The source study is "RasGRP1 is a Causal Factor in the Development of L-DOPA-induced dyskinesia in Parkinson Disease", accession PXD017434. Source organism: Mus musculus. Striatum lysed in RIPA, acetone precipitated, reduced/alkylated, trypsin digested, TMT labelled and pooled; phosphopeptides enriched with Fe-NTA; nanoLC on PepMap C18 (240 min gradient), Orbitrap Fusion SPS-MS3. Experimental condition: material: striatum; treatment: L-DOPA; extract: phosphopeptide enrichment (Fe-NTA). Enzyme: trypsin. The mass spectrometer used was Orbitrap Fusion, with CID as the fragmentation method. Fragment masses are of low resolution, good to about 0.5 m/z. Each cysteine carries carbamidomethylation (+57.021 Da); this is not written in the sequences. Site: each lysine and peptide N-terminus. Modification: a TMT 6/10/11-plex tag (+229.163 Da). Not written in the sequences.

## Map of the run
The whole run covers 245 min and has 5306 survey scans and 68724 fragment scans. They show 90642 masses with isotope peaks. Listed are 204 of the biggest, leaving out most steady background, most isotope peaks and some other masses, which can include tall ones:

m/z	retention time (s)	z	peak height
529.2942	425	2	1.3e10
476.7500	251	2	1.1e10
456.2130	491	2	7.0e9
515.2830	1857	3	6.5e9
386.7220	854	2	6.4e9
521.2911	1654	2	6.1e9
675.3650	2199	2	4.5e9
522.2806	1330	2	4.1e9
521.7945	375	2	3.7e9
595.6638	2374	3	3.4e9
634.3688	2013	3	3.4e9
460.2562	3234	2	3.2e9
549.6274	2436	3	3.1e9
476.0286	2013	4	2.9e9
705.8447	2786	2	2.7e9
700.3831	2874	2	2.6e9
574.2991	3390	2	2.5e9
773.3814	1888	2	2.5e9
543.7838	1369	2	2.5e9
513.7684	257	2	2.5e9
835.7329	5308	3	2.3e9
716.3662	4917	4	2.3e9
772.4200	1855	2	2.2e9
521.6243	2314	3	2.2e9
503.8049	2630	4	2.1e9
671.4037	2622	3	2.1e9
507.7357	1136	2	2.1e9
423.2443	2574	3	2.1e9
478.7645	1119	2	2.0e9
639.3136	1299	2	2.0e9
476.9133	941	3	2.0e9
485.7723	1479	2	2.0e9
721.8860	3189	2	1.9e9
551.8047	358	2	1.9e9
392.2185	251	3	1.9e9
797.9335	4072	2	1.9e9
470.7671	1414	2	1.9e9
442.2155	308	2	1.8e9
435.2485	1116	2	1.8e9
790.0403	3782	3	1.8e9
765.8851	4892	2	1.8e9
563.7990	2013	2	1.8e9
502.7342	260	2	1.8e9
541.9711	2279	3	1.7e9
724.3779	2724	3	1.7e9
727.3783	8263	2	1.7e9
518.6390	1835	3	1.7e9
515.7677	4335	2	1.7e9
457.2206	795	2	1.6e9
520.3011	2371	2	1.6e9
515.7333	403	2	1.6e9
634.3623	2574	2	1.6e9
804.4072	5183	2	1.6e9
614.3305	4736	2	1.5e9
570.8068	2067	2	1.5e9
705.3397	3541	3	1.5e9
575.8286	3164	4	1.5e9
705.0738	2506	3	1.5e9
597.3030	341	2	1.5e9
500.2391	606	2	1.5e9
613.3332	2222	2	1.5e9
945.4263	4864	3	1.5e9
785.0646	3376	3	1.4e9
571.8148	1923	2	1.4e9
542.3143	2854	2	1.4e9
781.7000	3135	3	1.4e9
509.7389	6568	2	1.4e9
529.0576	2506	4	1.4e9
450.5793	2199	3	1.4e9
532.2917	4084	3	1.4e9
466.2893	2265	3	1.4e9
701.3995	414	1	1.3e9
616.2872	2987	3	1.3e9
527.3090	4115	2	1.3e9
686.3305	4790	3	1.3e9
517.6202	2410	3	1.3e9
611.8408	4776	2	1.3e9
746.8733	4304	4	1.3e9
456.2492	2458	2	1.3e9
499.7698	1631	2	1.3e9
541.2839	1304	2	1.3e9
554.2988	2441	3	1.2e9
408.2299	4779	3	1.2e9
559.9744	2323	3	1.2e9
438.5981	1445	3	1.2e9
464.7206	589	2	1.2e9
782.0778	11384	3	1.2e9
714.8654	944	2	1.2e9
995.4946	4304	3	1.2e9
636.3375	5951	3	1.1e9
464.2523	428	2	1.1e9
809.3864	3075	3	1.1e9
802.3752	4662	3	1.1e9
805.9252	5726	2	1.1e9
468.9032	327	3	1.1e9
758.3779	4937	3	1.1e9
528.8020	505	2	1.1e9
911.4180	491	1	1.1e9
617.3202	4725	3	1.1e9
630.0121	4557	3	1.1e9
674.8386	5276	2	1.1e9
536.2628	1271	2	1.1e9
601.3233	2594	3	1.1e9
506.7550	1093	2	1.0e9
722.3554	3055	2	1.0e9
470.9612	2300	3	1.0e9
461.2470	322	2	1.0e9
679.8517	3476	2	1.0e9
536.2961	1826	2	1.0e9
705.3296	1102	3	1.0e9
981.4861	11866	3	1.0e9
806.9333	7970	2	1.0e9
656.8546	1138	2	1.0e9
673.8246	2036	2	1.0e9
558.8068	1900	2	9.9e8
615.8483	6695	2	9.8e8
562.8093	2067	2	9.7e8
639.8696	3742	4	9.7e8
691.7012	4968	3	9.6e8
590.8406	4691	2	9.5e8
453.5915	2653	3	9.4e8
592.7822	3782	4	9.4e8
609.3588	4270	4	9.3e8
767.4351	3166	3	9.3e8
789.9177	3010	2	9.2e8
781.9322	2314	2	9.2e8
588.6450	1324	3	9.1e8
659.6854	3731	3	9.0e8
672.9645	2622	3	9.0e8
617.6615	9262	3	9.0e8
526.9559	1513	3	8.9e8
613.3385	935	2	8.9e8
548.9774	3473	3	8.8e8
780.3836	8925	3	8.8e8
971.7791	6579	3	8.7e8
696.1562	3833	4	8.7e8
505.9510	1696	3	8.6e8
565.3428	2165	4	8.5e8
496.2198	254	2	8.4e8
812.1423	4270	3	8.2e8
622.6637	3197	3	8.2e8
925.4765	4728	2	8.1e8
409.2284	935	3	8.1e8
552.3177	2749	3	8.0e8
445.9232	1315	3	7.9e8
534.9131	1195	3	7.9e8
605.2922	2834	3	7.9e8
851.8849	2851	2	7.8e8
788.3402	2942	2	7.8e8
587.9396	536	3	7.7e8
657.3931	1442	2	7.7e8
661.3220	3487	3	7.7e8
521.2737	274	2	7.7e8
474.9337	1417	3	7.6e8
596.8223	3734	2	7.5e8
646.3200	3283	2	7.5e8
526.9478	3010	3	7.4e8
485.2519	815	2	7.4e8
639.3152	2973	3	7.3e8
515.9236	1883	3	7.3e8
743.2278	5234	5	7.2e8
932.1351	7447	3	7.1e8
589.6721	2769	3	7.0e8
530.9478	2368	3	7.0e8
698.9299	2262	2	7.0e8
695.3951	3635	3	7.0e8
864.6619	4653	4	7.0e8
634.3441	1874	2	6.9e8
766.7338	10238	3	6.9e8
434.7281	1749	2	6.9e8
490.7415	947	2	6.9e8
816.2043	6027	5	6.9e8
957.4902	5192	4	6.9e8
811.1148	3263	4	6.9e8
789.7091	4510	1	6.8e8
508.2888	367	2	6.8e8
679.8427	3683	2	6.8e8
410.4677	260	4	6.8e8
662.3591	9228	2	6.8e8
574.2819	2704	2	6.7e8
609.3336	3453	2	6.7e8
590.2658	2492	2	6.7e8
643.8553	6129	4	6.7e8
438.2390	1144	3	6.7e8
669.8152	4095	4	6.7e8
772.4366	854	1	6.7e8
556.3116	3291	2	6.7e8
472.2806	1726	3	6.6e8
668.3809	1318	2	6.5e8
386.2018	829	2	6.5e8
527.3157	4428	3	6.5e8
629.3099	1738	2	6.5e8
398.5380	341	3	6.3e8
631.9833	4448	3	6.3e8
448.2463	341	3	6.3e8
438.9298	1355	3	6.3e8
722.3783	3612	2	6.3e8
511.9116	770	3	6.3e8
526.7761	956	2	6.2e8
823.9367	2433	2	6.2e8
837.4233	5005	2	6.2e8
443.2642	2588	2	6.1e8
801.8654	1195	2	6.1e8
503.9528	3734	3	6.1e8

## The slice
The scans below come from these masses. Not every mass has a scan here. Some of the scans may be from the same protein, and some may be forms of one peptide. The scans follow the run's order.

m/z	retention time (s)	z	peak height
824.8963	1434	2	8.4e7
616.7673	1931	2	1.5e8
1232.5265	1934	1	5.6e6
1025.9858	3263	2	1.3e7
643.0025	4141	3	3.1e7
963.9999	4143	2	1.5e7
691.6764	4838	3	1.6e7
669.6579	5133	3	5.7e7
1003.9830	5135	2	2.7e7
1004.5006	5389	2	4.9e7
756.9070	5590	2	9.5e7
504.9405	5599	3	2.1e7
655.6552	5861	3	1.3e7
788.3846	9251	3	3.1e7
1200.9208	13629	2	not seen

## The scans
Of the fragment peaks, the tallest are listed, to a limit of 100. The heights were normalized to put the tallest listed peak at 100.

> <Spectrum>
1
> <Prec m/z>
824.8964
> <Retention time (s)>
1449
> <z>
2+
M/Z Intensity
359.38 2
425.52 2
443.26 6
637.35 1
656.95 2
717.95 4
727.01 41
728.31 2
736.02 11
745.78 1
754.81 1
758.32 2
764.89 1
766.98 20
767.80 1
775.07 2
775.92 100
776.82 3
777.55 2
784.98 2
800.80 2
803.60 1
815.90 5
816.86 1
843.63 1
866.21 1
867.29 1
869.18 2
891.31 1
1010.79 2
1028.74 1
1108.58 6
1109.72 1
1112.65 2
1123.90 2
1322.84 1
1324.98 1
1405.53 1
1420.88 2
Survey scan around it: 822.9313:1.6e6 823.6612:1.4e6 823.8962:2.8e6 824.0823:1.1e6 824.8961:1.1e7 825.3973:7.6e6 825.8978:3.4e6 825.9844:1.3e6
Peak annotations:
| m/z | ion |
|---|---|
| 1108.58 | y7 |
| 1123.90 | b6 |
| 1010.79 | y7-H3PO4 |
| 443.26 | b3-H3PO4 |
| 775.92 | precursor-H3PO4 2+ |
| 815.90 | precursor-H2O 2+ |
| 1109.72 | y7 iso1 |
ID: GSS(ph)PKQS(ph)PSR
How sure: 0.55
Runners-up: GSS(ph)PKQSPS(ph)R 0.25; GS(ph)SPKQS(ph)PSR 0.05
The peaks do not settle the modification site.
Protein: Catenin delta-2 (Ctnnd2, O35927)

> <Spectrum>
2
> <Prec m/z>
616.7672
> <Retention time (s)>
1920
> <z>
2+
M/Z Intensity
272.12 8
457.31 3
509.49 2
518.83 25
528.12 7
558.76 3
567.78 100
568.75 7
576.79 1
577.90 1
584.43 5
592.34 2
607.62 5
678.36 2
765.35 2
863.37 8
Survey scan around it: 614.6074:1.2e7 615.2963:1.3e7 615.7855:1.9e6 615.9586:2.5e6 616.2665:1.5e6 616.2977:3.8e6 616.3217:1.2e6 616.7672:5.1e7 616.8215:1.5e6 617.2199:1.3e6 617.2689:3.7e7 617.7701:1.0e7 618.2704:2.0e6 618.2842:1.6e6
Peak annotations:
| m/z | ion |
|---|---|
| 272.12 | y2 |
| 678.36 | y6 |
| 765.35 | y7 |
| 509.49 | y5-H3PO4 |
| 457.31 | b3-H3PO4 |
| 528.12 | b4-H3PO4 |
| 863.37 | b7-H3PO4 |
| 567.78 | precursor-H3PO4 2+ |
ID: S(ph)ASAPAS(ph)PR
How sure: 0.85
Runners-up: SAS(ph)APAS(ph)PR 0.15
The peaks do not settle the modification site.
Protein: Catenin delta-2 (Ctnnd2, O35927)

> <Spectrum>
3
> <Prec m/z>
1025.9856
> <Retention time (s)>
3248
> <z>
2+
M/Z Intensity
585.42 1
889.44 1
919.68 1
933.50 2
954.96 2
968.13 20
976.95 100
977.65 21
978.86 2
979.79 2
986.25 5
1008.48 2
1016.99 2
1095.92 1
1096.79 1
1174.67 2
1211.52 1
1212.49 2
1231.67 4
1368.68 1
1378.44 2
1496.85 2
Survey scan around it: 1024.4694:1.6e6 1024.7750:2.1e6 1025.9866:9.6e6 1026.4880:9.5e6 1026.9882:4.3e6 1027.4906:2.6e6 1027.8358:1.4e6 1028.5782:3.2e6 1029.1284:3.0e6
Peak annotations:
| m/z | ion |
|---|---|
| 1231.67 | y12 |
| 585.42 | b4-H3PO4 |
| 976.95 | precursor-H3PO4 2+ |
| 1016.99 | precursor-H2O 2+ |
ID: TGS(ph)QHGPQNAAAATFQR
How sure: 0.55
Runners-up: T(ph)GSQHGPQNAAAATFQR 0.35
The peaks do not settle the modification site.
Protein: Catenin delta-2 (Ctnnd2, O35927)

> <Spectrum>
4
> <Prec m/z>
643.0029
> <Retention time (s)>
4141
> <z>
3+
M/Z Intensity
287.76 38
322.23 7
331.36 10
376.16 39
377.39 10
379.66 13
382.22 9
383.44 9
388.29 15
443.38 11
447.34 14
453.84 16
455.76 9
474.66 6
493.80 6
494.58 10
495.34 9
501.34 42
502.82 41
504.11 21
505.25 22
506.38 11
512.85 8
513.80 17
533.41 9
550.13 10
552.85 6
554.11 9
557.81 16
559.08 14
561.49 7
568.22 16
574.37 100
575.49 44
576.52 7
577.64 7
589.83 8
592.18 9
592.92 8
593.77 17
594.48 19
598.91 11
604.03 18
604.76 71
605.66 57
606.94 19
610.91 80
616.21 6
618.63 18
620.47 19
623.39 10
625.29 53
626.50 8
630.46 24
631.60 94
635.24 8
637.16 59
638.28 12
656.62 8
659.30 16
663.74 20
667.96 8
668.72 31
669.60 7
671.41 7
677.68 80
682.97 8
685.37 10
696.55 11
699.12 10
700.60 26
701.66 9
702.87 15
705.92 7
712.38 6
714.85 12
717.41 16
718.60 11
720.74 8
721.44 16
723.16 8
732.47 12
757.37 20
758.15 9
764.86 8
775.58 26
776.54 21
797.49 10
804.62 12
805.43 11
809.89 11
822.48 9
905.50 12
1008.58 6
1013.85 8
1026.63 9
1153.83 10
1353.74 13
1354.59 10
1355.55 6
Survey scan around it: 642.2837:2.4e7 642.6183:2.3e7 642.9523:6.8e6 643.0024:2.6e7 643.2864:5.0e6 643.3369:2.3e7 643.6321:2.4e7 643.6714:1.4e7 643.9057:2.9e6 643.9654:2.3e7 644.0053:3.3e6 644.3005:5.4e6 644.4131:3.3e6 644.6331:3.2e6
Peak annotations:
| m/z | ion |
|---|---|
| 376.16 | y1 |
| 574.37 | y3 |
| 287.76 | y3 2+ |
| 331.36 | y4 2+ |
| 775.58 | y6 |
| 388.29 | y6 2+ |
| 502.82 | y8 2+ |
| 604.03 | y10 2+ |
| 721.44 | b5 |
| 822.48 | b6 |
| 512.85 | b8 2+ |
| 1353.74 | b12 |
| 677.68 | b12 2+ |
| 493.80 | y8-H2O 2+ |
| 623.39 | b5-H3PO4 |
| 637.16 | precursor-H2O 3+ |
| 575.49 | y3 iso1 |
| 1354.59 | b12 iso1 |
ID: GGS(ph)PLTTTQGGSPTK
How sure: 0.99
Protein: Catenin delta-2 (Ctnnd2, O35927)

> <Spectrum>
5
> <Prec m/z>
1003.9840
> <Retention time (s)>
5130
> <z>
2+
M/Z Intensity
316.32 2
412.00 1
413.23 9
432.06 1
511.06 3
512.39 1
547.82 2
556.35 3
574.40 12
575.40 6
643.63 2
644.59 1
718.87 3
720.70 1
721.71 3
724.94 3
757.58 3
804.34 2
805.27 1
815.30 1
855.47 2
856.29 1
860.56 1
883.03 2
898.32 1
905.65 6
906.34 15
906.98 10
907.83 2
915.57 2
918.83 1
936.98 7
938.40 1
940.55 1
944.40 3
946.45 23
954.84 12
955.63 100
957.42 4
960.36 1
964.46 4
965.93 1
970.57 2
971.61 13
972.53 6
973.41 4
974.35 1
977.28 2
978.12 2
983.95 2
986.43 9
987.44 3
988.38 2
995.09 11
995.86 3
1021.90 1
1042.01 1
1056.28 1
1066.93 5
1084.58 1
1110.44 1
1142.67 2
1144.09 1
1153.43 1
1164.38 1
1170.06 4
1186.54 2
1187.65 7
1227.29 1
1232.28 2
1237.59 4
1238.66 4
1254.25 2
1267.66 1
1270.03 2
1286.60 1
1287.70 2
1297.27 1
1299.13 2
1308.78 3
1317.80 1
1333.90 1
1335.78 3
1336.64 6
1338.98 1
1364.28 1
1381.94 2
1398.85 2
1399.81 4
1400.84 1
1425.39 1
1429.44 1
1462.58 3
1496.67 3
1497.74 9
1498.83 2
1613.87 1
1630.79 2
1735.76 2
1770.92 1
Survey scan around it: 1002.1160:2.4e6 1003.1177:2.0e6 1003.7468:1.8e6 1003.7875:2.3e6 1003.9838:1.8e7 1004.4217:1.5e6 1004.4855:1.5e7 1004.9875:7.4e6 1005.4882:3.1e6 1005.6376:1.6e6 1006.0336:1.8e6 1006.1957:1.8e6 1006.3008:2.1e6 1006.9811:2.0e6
Peak annotations:
| m/z | ion |
|---|---|
| 574.40 | y3 |
| 1399.81 | y11 |
| 1496.67 | y12 |
| 511.06 | b3 |
| 556.35 | y3-H2O |
| 757.58 | y6-H3PO4 |
| 986.43 | y8-H3PO4 |
| 1398.85 | y12-H3PO4 |
| 413.23 | b3-H3PO4 |
| 906.34 | b7-NH3 |
| 1335.78 | b12-H3PO4 |
| 954.84 | precursor-H3PO4 2+ |
| 995.09 | precursor-H2O 2+ |
| 575.40 | y3 iso1 |
| 987.44 | y8-H3PO4 iso1 |
| 1400.84 | y11 iso1 |
ID: GGS(ph)PLTTTQGGS(ph)PTK
How sure: 0.90
Runners-up: GGS(ph)PLTTT(ph)QGGSPTK 0.05
The peaks do not settle the modification site.
Protein: Catenin delta-2 (Ctnnd2, O35927)

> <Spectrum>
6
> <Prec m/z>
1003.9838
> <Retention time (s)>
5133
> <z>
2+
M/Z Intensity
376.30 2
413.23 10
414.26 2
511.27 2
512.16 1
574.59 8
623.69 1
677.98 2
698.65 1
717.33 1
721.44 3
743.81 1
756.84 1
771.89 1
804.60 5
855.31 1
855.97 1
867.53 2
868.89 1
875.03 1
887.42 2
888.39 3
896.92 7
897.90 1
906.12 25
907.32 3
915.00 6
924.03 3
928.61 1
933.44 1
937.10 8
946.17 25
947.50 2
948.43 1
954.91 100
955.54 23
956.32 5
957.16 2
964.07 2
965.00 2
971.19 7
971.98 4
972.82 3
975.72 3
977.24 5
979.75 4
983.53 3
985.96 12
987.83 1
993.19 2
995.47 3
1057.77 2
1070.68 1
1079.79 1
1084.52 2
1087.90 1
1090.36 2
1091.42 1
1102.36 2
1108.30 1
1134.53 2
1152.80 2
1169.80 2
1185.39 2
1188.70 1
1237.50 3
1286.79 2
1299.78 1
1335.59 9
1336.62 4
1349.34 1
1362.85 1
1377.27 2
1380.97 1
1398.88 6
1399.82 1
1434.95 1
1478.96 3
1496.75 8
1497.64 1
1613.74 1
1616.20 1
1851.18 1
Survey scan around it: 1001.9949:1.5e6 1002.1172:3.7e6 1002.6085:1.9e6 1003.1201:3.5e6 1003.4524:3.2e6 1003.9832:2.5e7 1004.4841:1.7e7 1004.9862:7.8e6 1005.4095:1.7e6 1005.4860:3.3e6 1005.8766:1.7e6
Same precursor as scan 5 and at about the same time. The peaks in common include that scan's b3, y3 and y12.
Peak annotations:
| m/z | ion |
|---|---|
| 376.30 | y1 |
| 574.59 | y3 |
| 983.53 | y7 |
| 1496.75 | y12 |
| 511.27 | b3 |
| 721.44 | b5 |
| 1152.80 | b9 |
| 1188.70 | y10-H3PO4 |
| 1398.88 | y12-H3PO4 |
| 1478.96 | y12-H2O |
| 413.23 | b3-H3PO4 |
| 804.60 | b6-H2O |
| 1335.59 | b12-H3PO4 |
| 954.91 | precursor-H3PO4 2+ |
| 414.26 | b3-H3PO4 iso1 |
| 1336.62 | b12-H3PO4 iso1 |
| 1497.64 | y12 iso1 |
ID: GGS(ph)PLTTTQGGS(ph)PTK
How sure: 0.99
Protein: Catenin delta-2 (Ctnnd2, O35927)

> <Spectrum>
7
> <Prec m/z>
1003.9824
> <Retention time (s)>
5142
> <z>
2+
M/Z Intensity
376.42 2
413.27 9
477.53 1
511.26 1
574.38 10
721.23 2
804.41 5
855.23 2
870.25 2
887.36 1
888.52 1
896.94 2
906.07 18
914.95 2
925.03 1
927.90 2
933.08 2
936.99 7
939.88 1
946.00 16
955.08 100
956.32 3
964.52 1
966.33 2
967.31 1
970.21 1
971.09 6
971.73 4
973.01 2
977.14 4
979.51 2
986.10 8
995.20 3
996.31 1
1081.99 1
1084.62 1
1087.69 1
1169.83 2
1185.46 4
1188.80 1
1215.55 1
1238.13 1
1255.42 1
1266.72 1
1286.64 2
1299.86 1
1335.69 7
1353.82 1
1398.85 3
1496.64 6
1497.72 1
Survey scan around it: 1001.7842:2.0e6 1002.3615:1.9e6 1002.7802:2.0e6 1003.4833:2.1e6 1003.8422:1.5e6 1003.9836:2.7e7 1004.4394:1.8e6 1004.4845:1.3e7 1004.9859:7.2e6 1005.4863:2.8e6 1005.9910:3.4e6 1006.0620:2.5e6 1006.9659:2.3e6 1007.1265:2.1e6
The same precursor as scan 6 and at about the same time. Recurring here: that scan's y1, y3 and y12.
Peak annotations:
| m/z | ion |
|---|---|
| 376.42 | y1 |
| 574.38 | y3 |
| 855.23 | y6 |
| 1185.46 | y9 |
| 1286.64 | y10 |
| 1496.64 | y12 |
| 966.33 | y7-NH3 |
| 1398.85 | y12-H3PO4 |
| 413.27 | b3-H3PO4 |
| 804.41 | b6-H2O |
| 1335.69 | b12-H3PO4 |
| 955.08 | precursor-H3PO4 2+ |
| 967.31 | y7-NH3 iso1 |
| 1497.72 | y12 iso1 |
ID: GGS(ph)PLTTTQGGS(ph)PTK
How sure: 0.98
Protein: Catenin delta-2 (Ctnnd2, O35927)

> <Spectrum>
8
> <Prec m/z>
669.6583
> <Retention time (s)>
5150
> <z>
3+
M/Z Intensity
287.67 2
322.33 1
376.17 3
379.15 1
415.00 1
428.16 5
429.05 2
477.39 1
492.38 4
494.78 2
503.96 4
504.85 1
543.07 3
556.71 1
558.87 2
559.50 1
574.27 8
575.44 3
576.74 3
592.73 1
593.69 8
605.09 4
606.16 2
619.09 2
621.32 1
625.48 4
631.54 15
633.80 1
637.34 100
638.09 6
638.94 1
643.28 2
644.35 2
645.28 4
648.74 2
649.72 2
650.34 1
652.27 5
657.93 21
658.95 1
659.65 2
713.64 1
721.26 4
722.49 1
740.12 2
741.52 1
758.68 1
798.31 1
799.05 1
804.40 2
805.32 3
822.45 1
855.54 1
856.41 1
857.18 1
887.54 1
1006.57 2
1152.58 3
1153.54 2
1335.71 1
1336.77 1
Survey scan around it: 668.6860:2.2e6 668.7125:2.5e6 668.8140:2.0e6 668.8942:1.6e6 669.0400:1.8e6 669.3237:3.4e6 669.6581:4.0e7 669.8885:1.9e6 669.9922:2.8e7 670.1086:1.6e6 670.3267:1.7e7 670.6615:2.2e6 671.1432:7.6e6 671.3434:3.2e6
The same neutral mass as scan 6, in a different charge state and at about the same time. The peaks in common include scan 6's b5, b9, y1 and y3.
Peak annotations:
| m/z | ion |
|---|---|
| 376.17 | y1 |
| 574.27 | y3 |
| 428.16 | y6 2+ |
| 492.38 | y7 2+ |
| 543.07 | y8 2+ |
| 593.69 | y9 2+ |
| 721.26 | b5 |
| 1152.58 | b9 |
| 576.74 | b9 2+ |
| 643.28 | y4-H3PO4 |
| 637.34 | precursor-H3PO4 3+ |
| 575.44 | y3 iso1 |
| 1153.54 | b9 iso1 |
ID: GGS(ph)PLTTTQGGS(ph)PTK
How sure: 0.95
Protein: Catenin delta-2 (Ctnnd2, O35927)

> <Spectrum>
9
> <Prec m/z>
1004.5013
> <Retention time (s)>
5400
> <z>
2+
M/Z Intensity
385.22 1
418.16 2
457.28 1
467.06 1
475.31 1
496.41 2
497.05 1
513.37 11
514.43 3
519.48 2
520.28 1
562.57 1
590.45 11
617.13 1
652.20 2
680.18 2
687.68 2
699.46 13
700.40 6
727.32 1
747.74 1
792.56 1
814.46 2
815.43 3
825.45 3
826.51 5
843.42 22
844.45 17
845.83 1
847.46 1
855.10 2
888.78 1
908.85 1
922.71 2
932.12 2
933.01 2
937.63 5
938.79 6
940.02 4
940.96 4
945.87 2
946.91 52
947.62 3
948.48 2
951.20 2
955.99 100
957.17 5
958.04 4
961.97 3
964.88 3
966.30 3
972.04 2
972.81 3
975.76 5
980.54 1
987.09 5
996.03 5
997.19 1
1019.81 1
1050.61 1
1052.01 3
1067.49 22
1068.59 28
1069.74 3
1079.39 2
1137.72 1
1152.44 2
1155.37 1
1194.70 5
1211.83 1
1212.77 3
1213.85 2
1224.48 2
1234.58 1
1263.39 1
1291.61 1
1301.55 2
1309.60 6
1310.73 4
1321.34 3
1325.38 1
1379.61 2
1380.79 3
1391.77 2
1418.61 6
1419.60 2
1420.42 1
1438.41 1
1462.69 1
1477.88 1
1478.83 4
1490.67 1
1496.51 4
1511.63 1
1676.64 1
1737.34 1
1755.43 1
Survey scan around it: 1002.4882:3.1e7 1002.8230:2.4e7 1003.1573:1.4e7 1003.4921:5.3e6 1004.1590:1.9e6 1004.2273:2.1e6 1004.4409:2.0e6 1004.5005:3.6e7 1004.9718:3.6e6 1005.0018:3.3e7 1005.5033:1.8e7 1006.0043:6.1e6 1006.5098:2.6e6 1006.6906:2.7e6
Peak annotations:
| m/z | ion |
|---|---|
| 513.37 | y4 |
| 699.46 | y6 |
| 814.46 | y7 |
| 1067.49 | y10 |
| 1418.61 | y13 |
| 519.48 | b3 |
| 590.45 | b4 |
| 1194.70 | b10 |
| 1309.60 | b11 |
| 1391.77 | y14-H3PO4 |
| 843.42 | b7-H3PO4 |
| 955.99 | precursor-H3PO4 2+ |
| 514.43 | y4 iso1 |
| 700.40 | y6 iso1 |
| 1310.73 | b11 iso1 |
| 1419.60 | y13 iso1 |
ID: TSTAPSS(ph)PGVDSVPLQR
How sure: 0.90
Runners-up: TSTAPS(ph)SPGVDSVPLQR 0.10
The peaks do not settle the modification site.
Protein: Catenin delta-2 (Ctnnd2, O35927)

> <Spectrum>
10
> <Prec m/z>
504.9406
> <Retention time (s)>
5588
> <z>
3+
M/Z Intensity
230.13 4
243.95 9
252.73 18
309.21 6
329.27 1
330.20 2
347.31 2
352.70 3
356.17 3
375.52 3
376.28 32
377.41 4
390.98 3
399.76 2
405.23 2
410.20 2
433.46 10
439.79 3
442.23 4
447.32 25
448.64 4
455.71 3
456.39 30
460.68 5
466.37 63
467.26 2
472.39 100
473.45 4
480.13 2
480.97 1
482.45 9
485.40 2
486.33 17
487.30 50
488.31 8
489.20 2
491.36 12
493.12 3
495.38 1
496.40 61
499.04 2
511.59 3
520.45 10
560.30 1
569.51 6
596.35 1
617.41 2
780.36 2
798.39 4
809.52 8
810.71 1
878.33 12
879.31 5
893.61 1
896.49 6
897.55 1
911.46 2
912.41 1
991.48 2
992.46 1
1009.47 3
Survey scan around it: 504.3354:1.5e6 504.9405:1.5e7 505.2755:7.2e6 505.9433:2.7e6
Peak annotations:
| m/z | ion |
|---|---|
| 376.28 | y1 |
| 252.73 | y2 2+ |
| 352.70 | y4 2+ |
| 809.52 | b5 |
| 896.49 | b6 |
| 1009.47 | b7 |
| 569.51 | b8 2+ |
| 486.33 | y2-H2O |
| 487.30 | y2-NH3 |
| 596.35 | b4-H3PO4 |
| 356.17 | b5-H3PO4 2+ |
| 798.39 | b6-H3PO4 |
| 878.33 | b6-H2O |
| 399.76 | b6-H3PO4 2+ |
| 439.79 | b6-H2O 2+ |
| 911.46 | b7-H3PO4 |
| 456.39 | b7-H3PO4 2+ |
| 496.40 | b7-H2O 2+ |
| 520.45 | b8-H3PO4 2+ |
| 466.37 | a2 |
| 472.39 | precursor-H3PO4 3+ |
| 377.41 | y1 iso1 |
| 488.31 | y2-NH3 iso1 |
| 810.71 | b5 iso1 |
| 879.31 | b6-H2O iso1 |
| 897.55 | b6 iso1 |
| 912.41 | b7-H3PO4 iso1 |
ID: S(ph)PSIDSIQK
How sure: 0.65
Runners-up: SPS(ph)IDSIQK 0.35
The peaks do not settle the modification site.
Protein: Catenin delta-2 (Ctnnd2, O35927) (or a close relative)

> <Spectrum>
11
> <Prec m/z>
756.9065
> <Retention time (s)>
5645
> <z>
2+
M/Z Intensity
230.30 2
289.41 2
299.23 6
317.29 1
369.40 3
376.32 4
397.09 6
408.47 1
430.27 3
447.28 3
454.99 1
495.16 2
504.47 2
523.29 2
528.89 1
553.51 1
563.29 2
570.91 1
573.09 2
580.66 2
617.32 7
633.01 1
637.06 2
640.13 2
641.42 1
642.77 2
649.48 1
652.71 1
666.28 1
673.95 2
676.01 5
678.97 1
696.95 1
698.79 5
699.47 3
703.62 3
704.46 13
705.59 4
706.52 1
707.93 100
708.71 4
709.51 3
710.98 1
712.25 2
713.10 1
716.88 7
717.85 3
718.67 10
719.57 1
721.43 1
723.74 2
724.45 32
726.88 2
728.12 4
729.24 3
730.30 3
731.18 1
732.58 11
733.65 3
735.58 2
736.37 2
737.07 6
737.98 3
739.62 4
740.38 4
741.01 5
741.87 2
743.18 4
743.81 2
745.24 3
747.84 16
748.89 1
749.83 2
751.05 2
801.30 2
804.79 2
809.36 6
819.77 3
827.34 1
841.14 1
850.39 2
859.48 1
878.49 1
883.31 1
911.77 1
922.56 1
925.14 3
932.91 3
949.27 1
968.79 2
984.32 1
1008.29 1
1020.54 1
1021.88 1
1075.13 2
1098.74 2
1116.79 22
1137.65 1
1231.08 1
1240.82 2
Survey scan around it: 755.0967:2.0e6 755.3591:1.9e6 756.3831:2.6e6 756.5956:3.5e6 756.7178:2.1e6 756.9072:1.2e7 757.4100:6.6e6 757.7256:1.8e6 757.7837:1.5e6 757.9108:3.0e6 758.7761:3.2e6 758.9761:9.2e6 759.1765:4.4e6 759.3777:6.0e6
Peak annotations:
| m/z | ion |
|---|---|
| 376.32 | y1 |
| 617.32 | y3 |
| 704.46 | y4 |
| 1116.79 | y8 |
| 397.09 | b1 |
| 809.36 | b5 |
| 1098.74 | y8-H2O |
| 563.29 | b3-H2O |
| 707.93 | precursor-H3PO4 2+ |
| 747.84 | precursor-H2O 2+ |
| 705.59 | y4 iso1 |
ID: S(ph)PSIDSIQK
How sure: 0.99
Protein: Catenin delta-2 (Ctnnd2, O35927) (or a close relative)

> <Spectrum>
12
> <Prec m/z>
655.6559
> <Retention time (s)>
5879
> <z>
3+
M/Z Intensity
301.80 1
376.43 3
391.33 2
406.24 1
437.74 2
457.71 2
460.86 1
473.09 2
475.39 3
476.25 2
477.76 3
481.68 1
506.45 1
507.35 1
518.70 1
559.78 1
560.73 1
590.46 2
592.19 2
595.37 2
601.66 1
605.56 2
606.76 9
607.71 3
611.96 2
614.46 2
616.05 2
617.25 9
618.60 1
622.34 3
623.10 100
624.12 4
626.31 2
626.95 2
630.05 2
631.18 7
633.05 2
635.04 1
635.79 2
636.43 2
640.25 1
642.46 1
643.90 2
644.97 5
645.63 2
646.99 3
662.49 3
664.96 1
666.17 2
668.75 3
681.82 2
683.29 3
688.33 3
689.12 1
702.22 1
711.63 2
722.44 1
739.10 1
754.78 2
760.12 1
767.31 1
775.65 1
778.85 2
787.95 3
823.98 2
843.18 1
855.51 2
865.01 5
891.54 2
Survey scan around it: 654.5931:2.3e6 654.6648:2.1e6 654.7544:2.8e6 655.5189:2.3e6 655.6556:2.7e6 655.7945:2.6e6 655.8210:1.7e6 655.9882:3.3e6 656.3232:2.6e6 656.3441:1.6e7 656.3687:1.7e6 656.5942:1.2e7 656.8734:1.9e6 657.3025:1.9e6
Peak annotations: no ion series assigned
ID: not identified

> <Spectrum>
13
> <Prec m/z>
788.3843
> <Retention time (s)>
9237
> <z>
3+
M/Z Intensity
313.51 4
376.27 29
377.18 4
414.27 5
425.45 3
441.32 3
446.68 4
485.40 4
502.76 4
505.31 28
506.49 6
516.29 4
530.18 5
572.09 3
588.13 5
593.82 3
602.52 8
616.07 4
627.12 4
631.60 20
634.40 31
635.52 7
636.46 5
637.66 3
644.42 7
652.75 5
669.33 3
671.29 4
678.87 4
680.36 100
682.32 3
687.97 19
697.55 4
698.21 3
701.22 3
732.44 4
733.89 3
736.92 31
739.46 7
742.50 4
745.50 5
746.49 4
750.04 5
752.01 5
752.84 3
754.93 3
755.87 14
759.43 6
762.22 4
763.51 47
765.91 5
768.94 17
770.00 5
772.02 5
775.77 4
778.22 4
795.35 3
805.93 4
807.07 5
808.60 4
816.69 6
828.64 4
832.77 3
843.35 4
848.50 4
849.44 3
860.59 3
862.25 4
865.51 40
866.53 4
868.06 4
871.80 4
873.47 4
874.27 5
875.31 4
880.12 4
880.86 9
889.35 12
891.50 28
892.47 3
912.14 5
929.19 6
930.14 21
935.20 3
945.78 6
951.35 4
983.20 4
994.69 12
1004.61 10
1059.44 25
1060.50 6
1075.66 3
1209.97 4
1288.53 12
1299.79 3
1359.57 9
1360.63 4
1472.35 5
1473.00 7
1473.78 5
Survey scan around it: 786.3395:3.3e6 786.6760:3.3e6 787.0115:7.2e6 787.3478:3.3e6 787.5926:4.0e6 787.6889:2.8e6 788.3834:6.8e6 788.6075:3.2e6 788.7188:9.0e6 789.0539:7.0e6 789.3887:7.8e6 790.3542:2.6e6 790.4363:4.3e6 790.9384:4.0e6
Peak annotations:
| m/z | ion |
|---|---|
| 376.27 | y1 |
| 505.31 | y2 |
| 634.40 | y3 |
| 763.51 | y4 |
| 891.50 | y5 |
| 1004.61 | y6 |
| 1075.66 | y7 |
| 602.52 | y8 2+ |
| 1059.44 | b7 |
| 1288.53 | b9 |
| 1359.57 | b10 |
| 680.36 | b10 2+ |
| 736.92 | b11 2+ |
| 865.51 | b13 2+ |
| 930.14 | b14 2+ |
| 994.69 | b15 2+ |
| 873.47 | y5-H2O |
| 848.50 | b6-H3PO4 |
| 631.60 | b10-H3PO4 2+ |
| 687.97 | b11-H3PO4 2+ |
| 880.86 | b14-H3PO4 2+ |
| 755.87 | precursor-H3PO4 3+ |
| 377.18 | y1 iso1 |
| 506.49 | y2 iso1 |
| 635.52 | y3 iso1 |
| 892.47 | y5 iso1 |
| 1060.50 | b7 iso1 |
| 1360.63 | b10 iso1 |
ID: SYSS(ph)PDITQALQEEEK
How sure: 0.65
Runners-up: SYS(ph)SPDITQALQEEEK 0.20; S(ph)YSSPDITQALQEEEK 0.10
The peaks do not settle the modification site.
Protein: Ubiquitin carboxyl-terminal hydrolase 8 (Usp8, Q80U87)

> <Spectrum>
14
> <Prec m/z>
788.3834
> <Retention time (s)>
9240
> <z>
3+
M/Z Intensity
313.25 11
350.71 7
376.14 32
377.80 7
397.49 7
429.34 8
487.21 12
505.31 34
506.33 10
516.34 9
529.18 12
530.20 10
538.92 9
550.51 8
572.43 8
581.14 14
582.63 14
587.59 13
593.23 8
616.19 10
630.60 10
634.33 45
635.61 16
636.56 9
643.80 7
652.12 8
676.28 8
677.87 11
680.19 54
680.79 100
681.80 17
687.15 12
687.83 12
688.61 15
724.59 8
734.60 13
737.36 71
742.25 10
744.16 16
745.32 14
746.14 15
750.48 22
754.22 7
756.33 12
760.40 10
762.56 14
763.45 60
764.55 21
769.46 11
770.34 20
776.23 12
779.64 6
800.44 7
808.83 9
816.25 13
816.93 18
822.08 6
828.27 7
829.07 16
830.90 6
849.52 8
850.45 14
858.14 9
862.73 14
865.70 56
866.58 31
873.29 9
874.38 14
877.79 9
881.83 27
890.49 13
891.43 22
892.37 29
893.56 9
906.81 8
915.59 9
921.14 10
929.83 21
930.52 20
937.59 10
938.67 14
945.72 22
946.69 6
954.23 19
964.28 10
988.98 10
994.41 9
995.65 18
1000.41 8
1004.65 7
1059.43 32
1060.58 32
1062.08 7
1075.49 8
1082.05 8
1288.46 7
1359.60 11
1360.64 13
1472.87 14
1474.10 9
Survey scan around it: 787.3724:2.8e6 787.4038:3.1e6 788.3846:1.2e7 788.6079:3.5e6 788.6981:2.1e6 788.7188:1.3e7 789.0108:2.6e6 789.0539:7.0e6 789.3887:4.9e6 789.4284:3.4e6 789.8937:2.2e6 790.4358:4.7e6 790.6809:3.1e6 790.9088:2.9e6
Peak annotations:
| m/z | ion |
|---|---|
| 376.14 | y1 |
| 505.31 | y2 |
| 634.33 | y3 |
| 763.45 | y4 |
| 891.43 | y5 |
| 1004.65 | y6 |
| 1075.49 | y7 |
| 1059.43 | b7 |
| 1288.46 | b9 |
| 1359.60 | b10 |
| 680.79 | b10 2+ |
| 865.70 | b13 2+ |
| 929.83 | b14 2+ |
| 994.41 | b15 2+ |
| 874.38 | y5-NH3 |
| 643.80 | y9-H2O 2+ |
| 687.83 | b11-H3PO4 2+ |
| 945.72 | b15-H3PO4 2+ |
| 506.33 | y2 iso1 |
| 764.55 | y4 iso1 |
ID: SYSS(ph)PDITQALQEEEK
How sure: 0.65
Runners-up: SYS(ph)SPDITQALQEEEK 0.15; SY(ph)SSPDITQALQEEEK 0.10; S(ph)YSSPDITQALQEEEK 0.05
The peaks do not settle the modification site.
Protein: Ubiquitin carboxyl-terminal hydrolase 8 (Usp8, Q80U87)

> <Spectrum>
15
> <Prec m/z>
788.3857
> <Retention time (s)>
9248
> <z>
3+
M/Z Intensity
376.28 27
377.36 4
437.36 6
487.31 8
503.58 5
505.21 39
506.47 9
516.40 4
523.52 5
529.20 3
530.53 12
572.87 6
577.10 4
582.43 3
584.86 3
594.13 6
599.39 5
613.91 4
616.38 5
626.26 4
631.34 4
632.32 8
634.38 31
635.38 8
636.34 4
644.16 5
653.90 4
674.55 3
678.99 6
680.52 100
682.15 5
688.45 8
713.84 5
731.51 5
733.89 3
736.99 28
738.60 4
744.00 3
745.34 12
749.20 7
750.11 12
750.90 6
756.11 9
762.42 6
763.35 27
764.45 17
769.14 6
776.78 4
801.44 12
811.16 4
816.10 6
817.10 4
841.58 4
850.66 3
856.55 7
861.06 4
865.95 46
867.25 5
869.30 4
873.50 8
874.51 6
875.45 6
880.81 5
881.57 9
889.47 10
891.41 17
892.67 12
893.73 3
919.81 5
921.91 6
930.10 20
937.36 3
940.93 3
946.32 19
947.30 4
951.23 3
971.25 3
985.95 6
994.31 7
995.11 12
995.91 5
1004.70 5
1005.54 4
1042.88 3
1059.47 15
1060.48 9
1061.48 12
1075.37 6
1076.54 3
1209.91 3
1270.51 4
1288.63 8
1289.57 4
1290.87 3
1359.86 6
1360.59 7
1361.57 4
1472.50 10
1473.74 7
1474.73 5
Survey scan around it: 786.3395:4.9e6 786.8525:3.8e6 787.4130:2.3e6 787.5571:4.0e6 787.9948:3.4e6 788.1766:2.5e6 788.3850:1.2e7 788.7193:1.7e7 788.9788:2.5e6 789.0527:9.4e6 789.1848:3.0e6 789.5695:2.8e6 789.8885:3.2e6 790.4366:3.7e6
Peak annotations:
| m/z | ion |
|---|---|
| 376.28 | y1 |
| 505.21 | y2 |
| 634.38 | y3 |
| 763.35 | y4 |
| 891.41 | y5 |
| 946.32 | b6 |
| 1059.47 | b7 |
| 1288.63 | b9 |
| 680.52 | b10 2+ |
| 1472.50 | b11 |
| 736.99 | b11 2+ |
| 930.10 | b14 2+ |
| 487.31 | y2-H2O |
| 745.34 | y4-H2O |
| 873.50 | y5-H2O |
| 756.11 | precursor-H3PO4 3+ |
| 377.36 | y1 iso1 |
| 635.38 | y3 iso1 |
| 764.45 | y4 iso1 |
| 947.30 | b6 iso1 |
| 1060.48 | b7 iso1 |
| 1289.57 | b9 iso1 |
ID: SYSS(ph)PDITQALQEEEK
How sure: 0.70
Runners-up: SYS(ph)SPDITQALQEEEK 0.20
The peaks do not settle the modification site.
Protein: Ubiquitin carboxyl-terminal hydrolase 8 (Usp8, Q80U87)

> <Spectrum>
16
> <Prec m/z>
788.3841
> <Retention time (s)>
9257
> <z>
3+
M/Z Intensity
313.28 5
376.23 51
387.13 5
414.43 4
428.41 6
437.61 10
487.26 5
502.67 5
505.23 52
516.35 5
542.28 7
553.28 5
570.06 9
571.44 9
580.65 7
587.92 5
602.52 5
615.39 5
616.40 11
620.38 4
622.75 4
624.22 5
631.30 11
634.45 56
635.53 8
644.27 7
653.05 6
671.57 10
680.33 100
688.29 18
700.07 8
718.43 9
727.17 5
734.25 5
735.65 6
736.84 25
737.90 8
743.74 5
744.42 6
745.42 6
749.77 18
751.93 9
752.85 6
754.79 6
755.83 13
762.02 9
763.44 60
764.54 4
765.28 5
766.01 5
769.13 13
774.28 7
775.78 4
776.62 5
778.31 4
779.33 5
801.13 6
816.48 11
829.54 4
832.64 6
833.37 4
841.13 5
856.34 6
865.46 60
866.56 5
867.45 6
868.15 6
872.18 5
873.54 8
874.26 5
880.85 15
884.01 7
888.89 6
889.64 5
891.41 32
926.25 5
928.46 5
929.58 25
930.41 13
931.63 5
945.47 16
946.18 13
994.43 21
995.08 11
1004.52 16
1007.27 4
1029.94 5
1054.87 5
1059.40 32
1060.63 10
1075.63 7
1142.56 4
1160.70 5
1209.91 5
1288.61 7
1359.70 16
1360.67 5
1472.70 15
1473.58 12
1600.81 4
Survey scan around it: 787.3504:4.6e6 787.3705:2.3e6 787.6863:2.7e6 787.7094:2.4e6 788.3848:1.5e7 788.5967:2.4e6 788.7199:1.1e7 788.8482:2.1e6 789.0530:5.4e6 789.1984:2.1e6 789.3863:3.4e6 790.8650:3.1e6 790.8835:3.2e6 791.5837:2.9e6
Peak annotations:
| m/z | ion |
|---|---|
| 376.23 | y1 |
| 505.23 | y2 |
| 634.45 | y3 |
| 763.44 | y4 |
| 891.41 | y5 |
| 1004.52 | y6 |
| 1075.63 | y7 |
| 602.52 | y8 2+ |
| 653.05 | y9 2+ |
| 734.25 | b4 |
| 1059.40 | b7 |
| 1288.61 | b9 |
| 1359.70 | b10 |
| 680.33 | b10 2+ |
| 1472.70 | b11 |
| 736.84 | b11 2+ |
| 1600.81 | b12 |
| 865.46 | b13 2+ |
| 994.43 | b15 2+ |
| 487.26 | y2-H2O |
| 616.40 | y3-H2O |
| 631.30 | b10-H3PO4 2+ |
| 688.29 | b11-H3PO4 2+ |
| 751.93 | b12-H3PO4 2+ |
| 816.48 | b13-H3PO4 2+ |
| 880.85 | b14-H3PO4 2+ |
| 945.47 | b15-H3PO4 2+ |
| 755.83 | precursor-H3PO4 3+ |
| 635.53 | y3 iso1 |
| 764.54 | y4 iso1 |
| 1360.67 | b10 iso1 |
| 1473.58 | b11 iso1 |
ID: SYSS(ph)PDITQALQEEEK
How sure: 0.70
Runners-up: SYS(ph)SPDITQALQEEEK 0.20; S(ph)YSSPDITQALQEEEK 0.05
The peaks do not settle the modification site.
Protein: Ubiquitin carboxyl-terminal hydrolase 8 (Usp8, Q80U87)

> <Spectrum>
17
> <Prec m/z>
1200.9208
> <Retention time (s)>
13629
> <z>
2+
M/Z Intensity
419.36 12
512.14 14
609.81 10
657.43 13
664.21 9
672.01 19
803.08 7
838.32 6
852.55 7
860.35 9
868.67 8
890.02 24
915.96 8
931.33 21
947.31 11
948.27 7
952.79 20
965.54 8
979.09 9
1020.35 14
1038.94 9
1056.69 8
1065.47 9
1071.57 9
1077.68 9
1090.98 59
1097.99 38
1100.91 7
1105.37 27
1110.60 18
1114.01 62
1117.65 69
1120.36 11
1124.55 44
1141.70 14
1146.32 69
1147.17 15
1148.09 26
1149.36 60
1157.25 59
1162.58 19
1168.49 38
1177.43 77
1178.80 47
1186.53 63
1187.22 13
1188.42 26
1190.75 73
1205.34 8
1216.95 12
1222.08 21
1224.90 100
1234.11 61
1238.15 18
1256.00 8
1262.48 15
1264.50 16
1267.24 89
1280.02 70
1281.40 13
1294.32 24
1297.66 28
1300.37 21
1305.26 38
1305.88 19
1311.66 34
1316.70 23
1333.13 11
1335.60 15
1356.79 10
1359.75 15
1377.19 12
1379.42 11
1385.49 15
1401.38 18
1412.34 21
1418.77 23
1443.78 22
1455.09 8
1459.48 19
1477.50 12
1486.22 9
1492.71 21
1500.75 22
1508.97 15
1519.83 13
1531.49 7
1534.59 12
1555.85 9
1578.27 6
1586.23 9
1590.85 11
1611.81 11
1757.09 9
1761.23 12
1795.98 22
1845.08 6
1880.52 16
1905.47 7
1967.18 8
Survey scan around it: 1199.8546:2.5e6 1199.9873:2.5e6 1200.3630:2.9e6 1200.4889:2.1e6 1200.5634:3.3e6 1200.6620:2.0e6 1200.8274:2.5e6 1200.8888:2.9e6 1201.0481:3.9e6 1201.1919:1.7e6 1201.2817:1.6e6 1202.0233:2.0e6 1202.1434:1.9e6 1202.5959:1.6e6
Peak annotations: no ion series assigned
ID: no peptide assigned

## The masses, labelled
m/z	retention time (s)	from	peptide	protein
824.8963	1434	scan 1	GSS(ph)PKQS(ph)PSR (site uncertain)	Ctnnd2
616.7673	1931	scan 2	S(ph)ASAPAS(ph)PR (site uncertain)	Ctnnd2
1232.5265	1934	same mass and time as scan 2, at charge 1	S(ph)ASAPAS(ph)PR (site uncertain)	Ctnnd2
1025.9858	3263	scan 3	TGS(ph)QHGPQNAAAATFQR (site uncertain)	Ctnnd2
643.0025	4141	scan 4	GGS(ph)PLTTTQGGSPTK	Ctnnd2
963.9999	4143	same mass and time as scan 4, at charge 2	GGS(ph)PLTTTQGGSPTK	Ctnnd2
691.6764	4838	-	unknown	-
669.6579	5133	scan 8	GGS(ph)PLTTTQGGS(ph)PTK	Ctnnd2
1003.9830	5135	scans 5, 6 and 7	GGS(ph)PLTTTQGGS(ph)PTK	Ctnnd2
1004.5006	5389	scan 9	TSTAPSS(ph)PGVDSVPLQR (site uncertain)	Ctnnd2
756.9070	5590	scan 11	S(ph)PSIDSIQK	Ctnnd2 (or a close relative)
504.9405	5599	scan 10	S(ph)PSIDSIQK (site uncertain)	Ctnnd2 (or a close relative)
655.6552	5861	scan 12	unknown	-
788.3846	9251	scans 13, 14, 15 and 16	SYSS(ph)PDITQALQEEEK (site uncertain)	Usp8
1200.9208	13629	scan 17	unknown	-

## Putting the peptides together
- Scans 1, 2, 3, 4, 5, 6, 7, 8, 9, 10 and 11: 6 peptides of Catenin delta-2 (Ctnnd2, O35927). These scans cover residues 262-276, 294-303, 452-485, 529-537 and 1092-1100 of its 1247 residues. 1 of the peptides could also come from a close relative.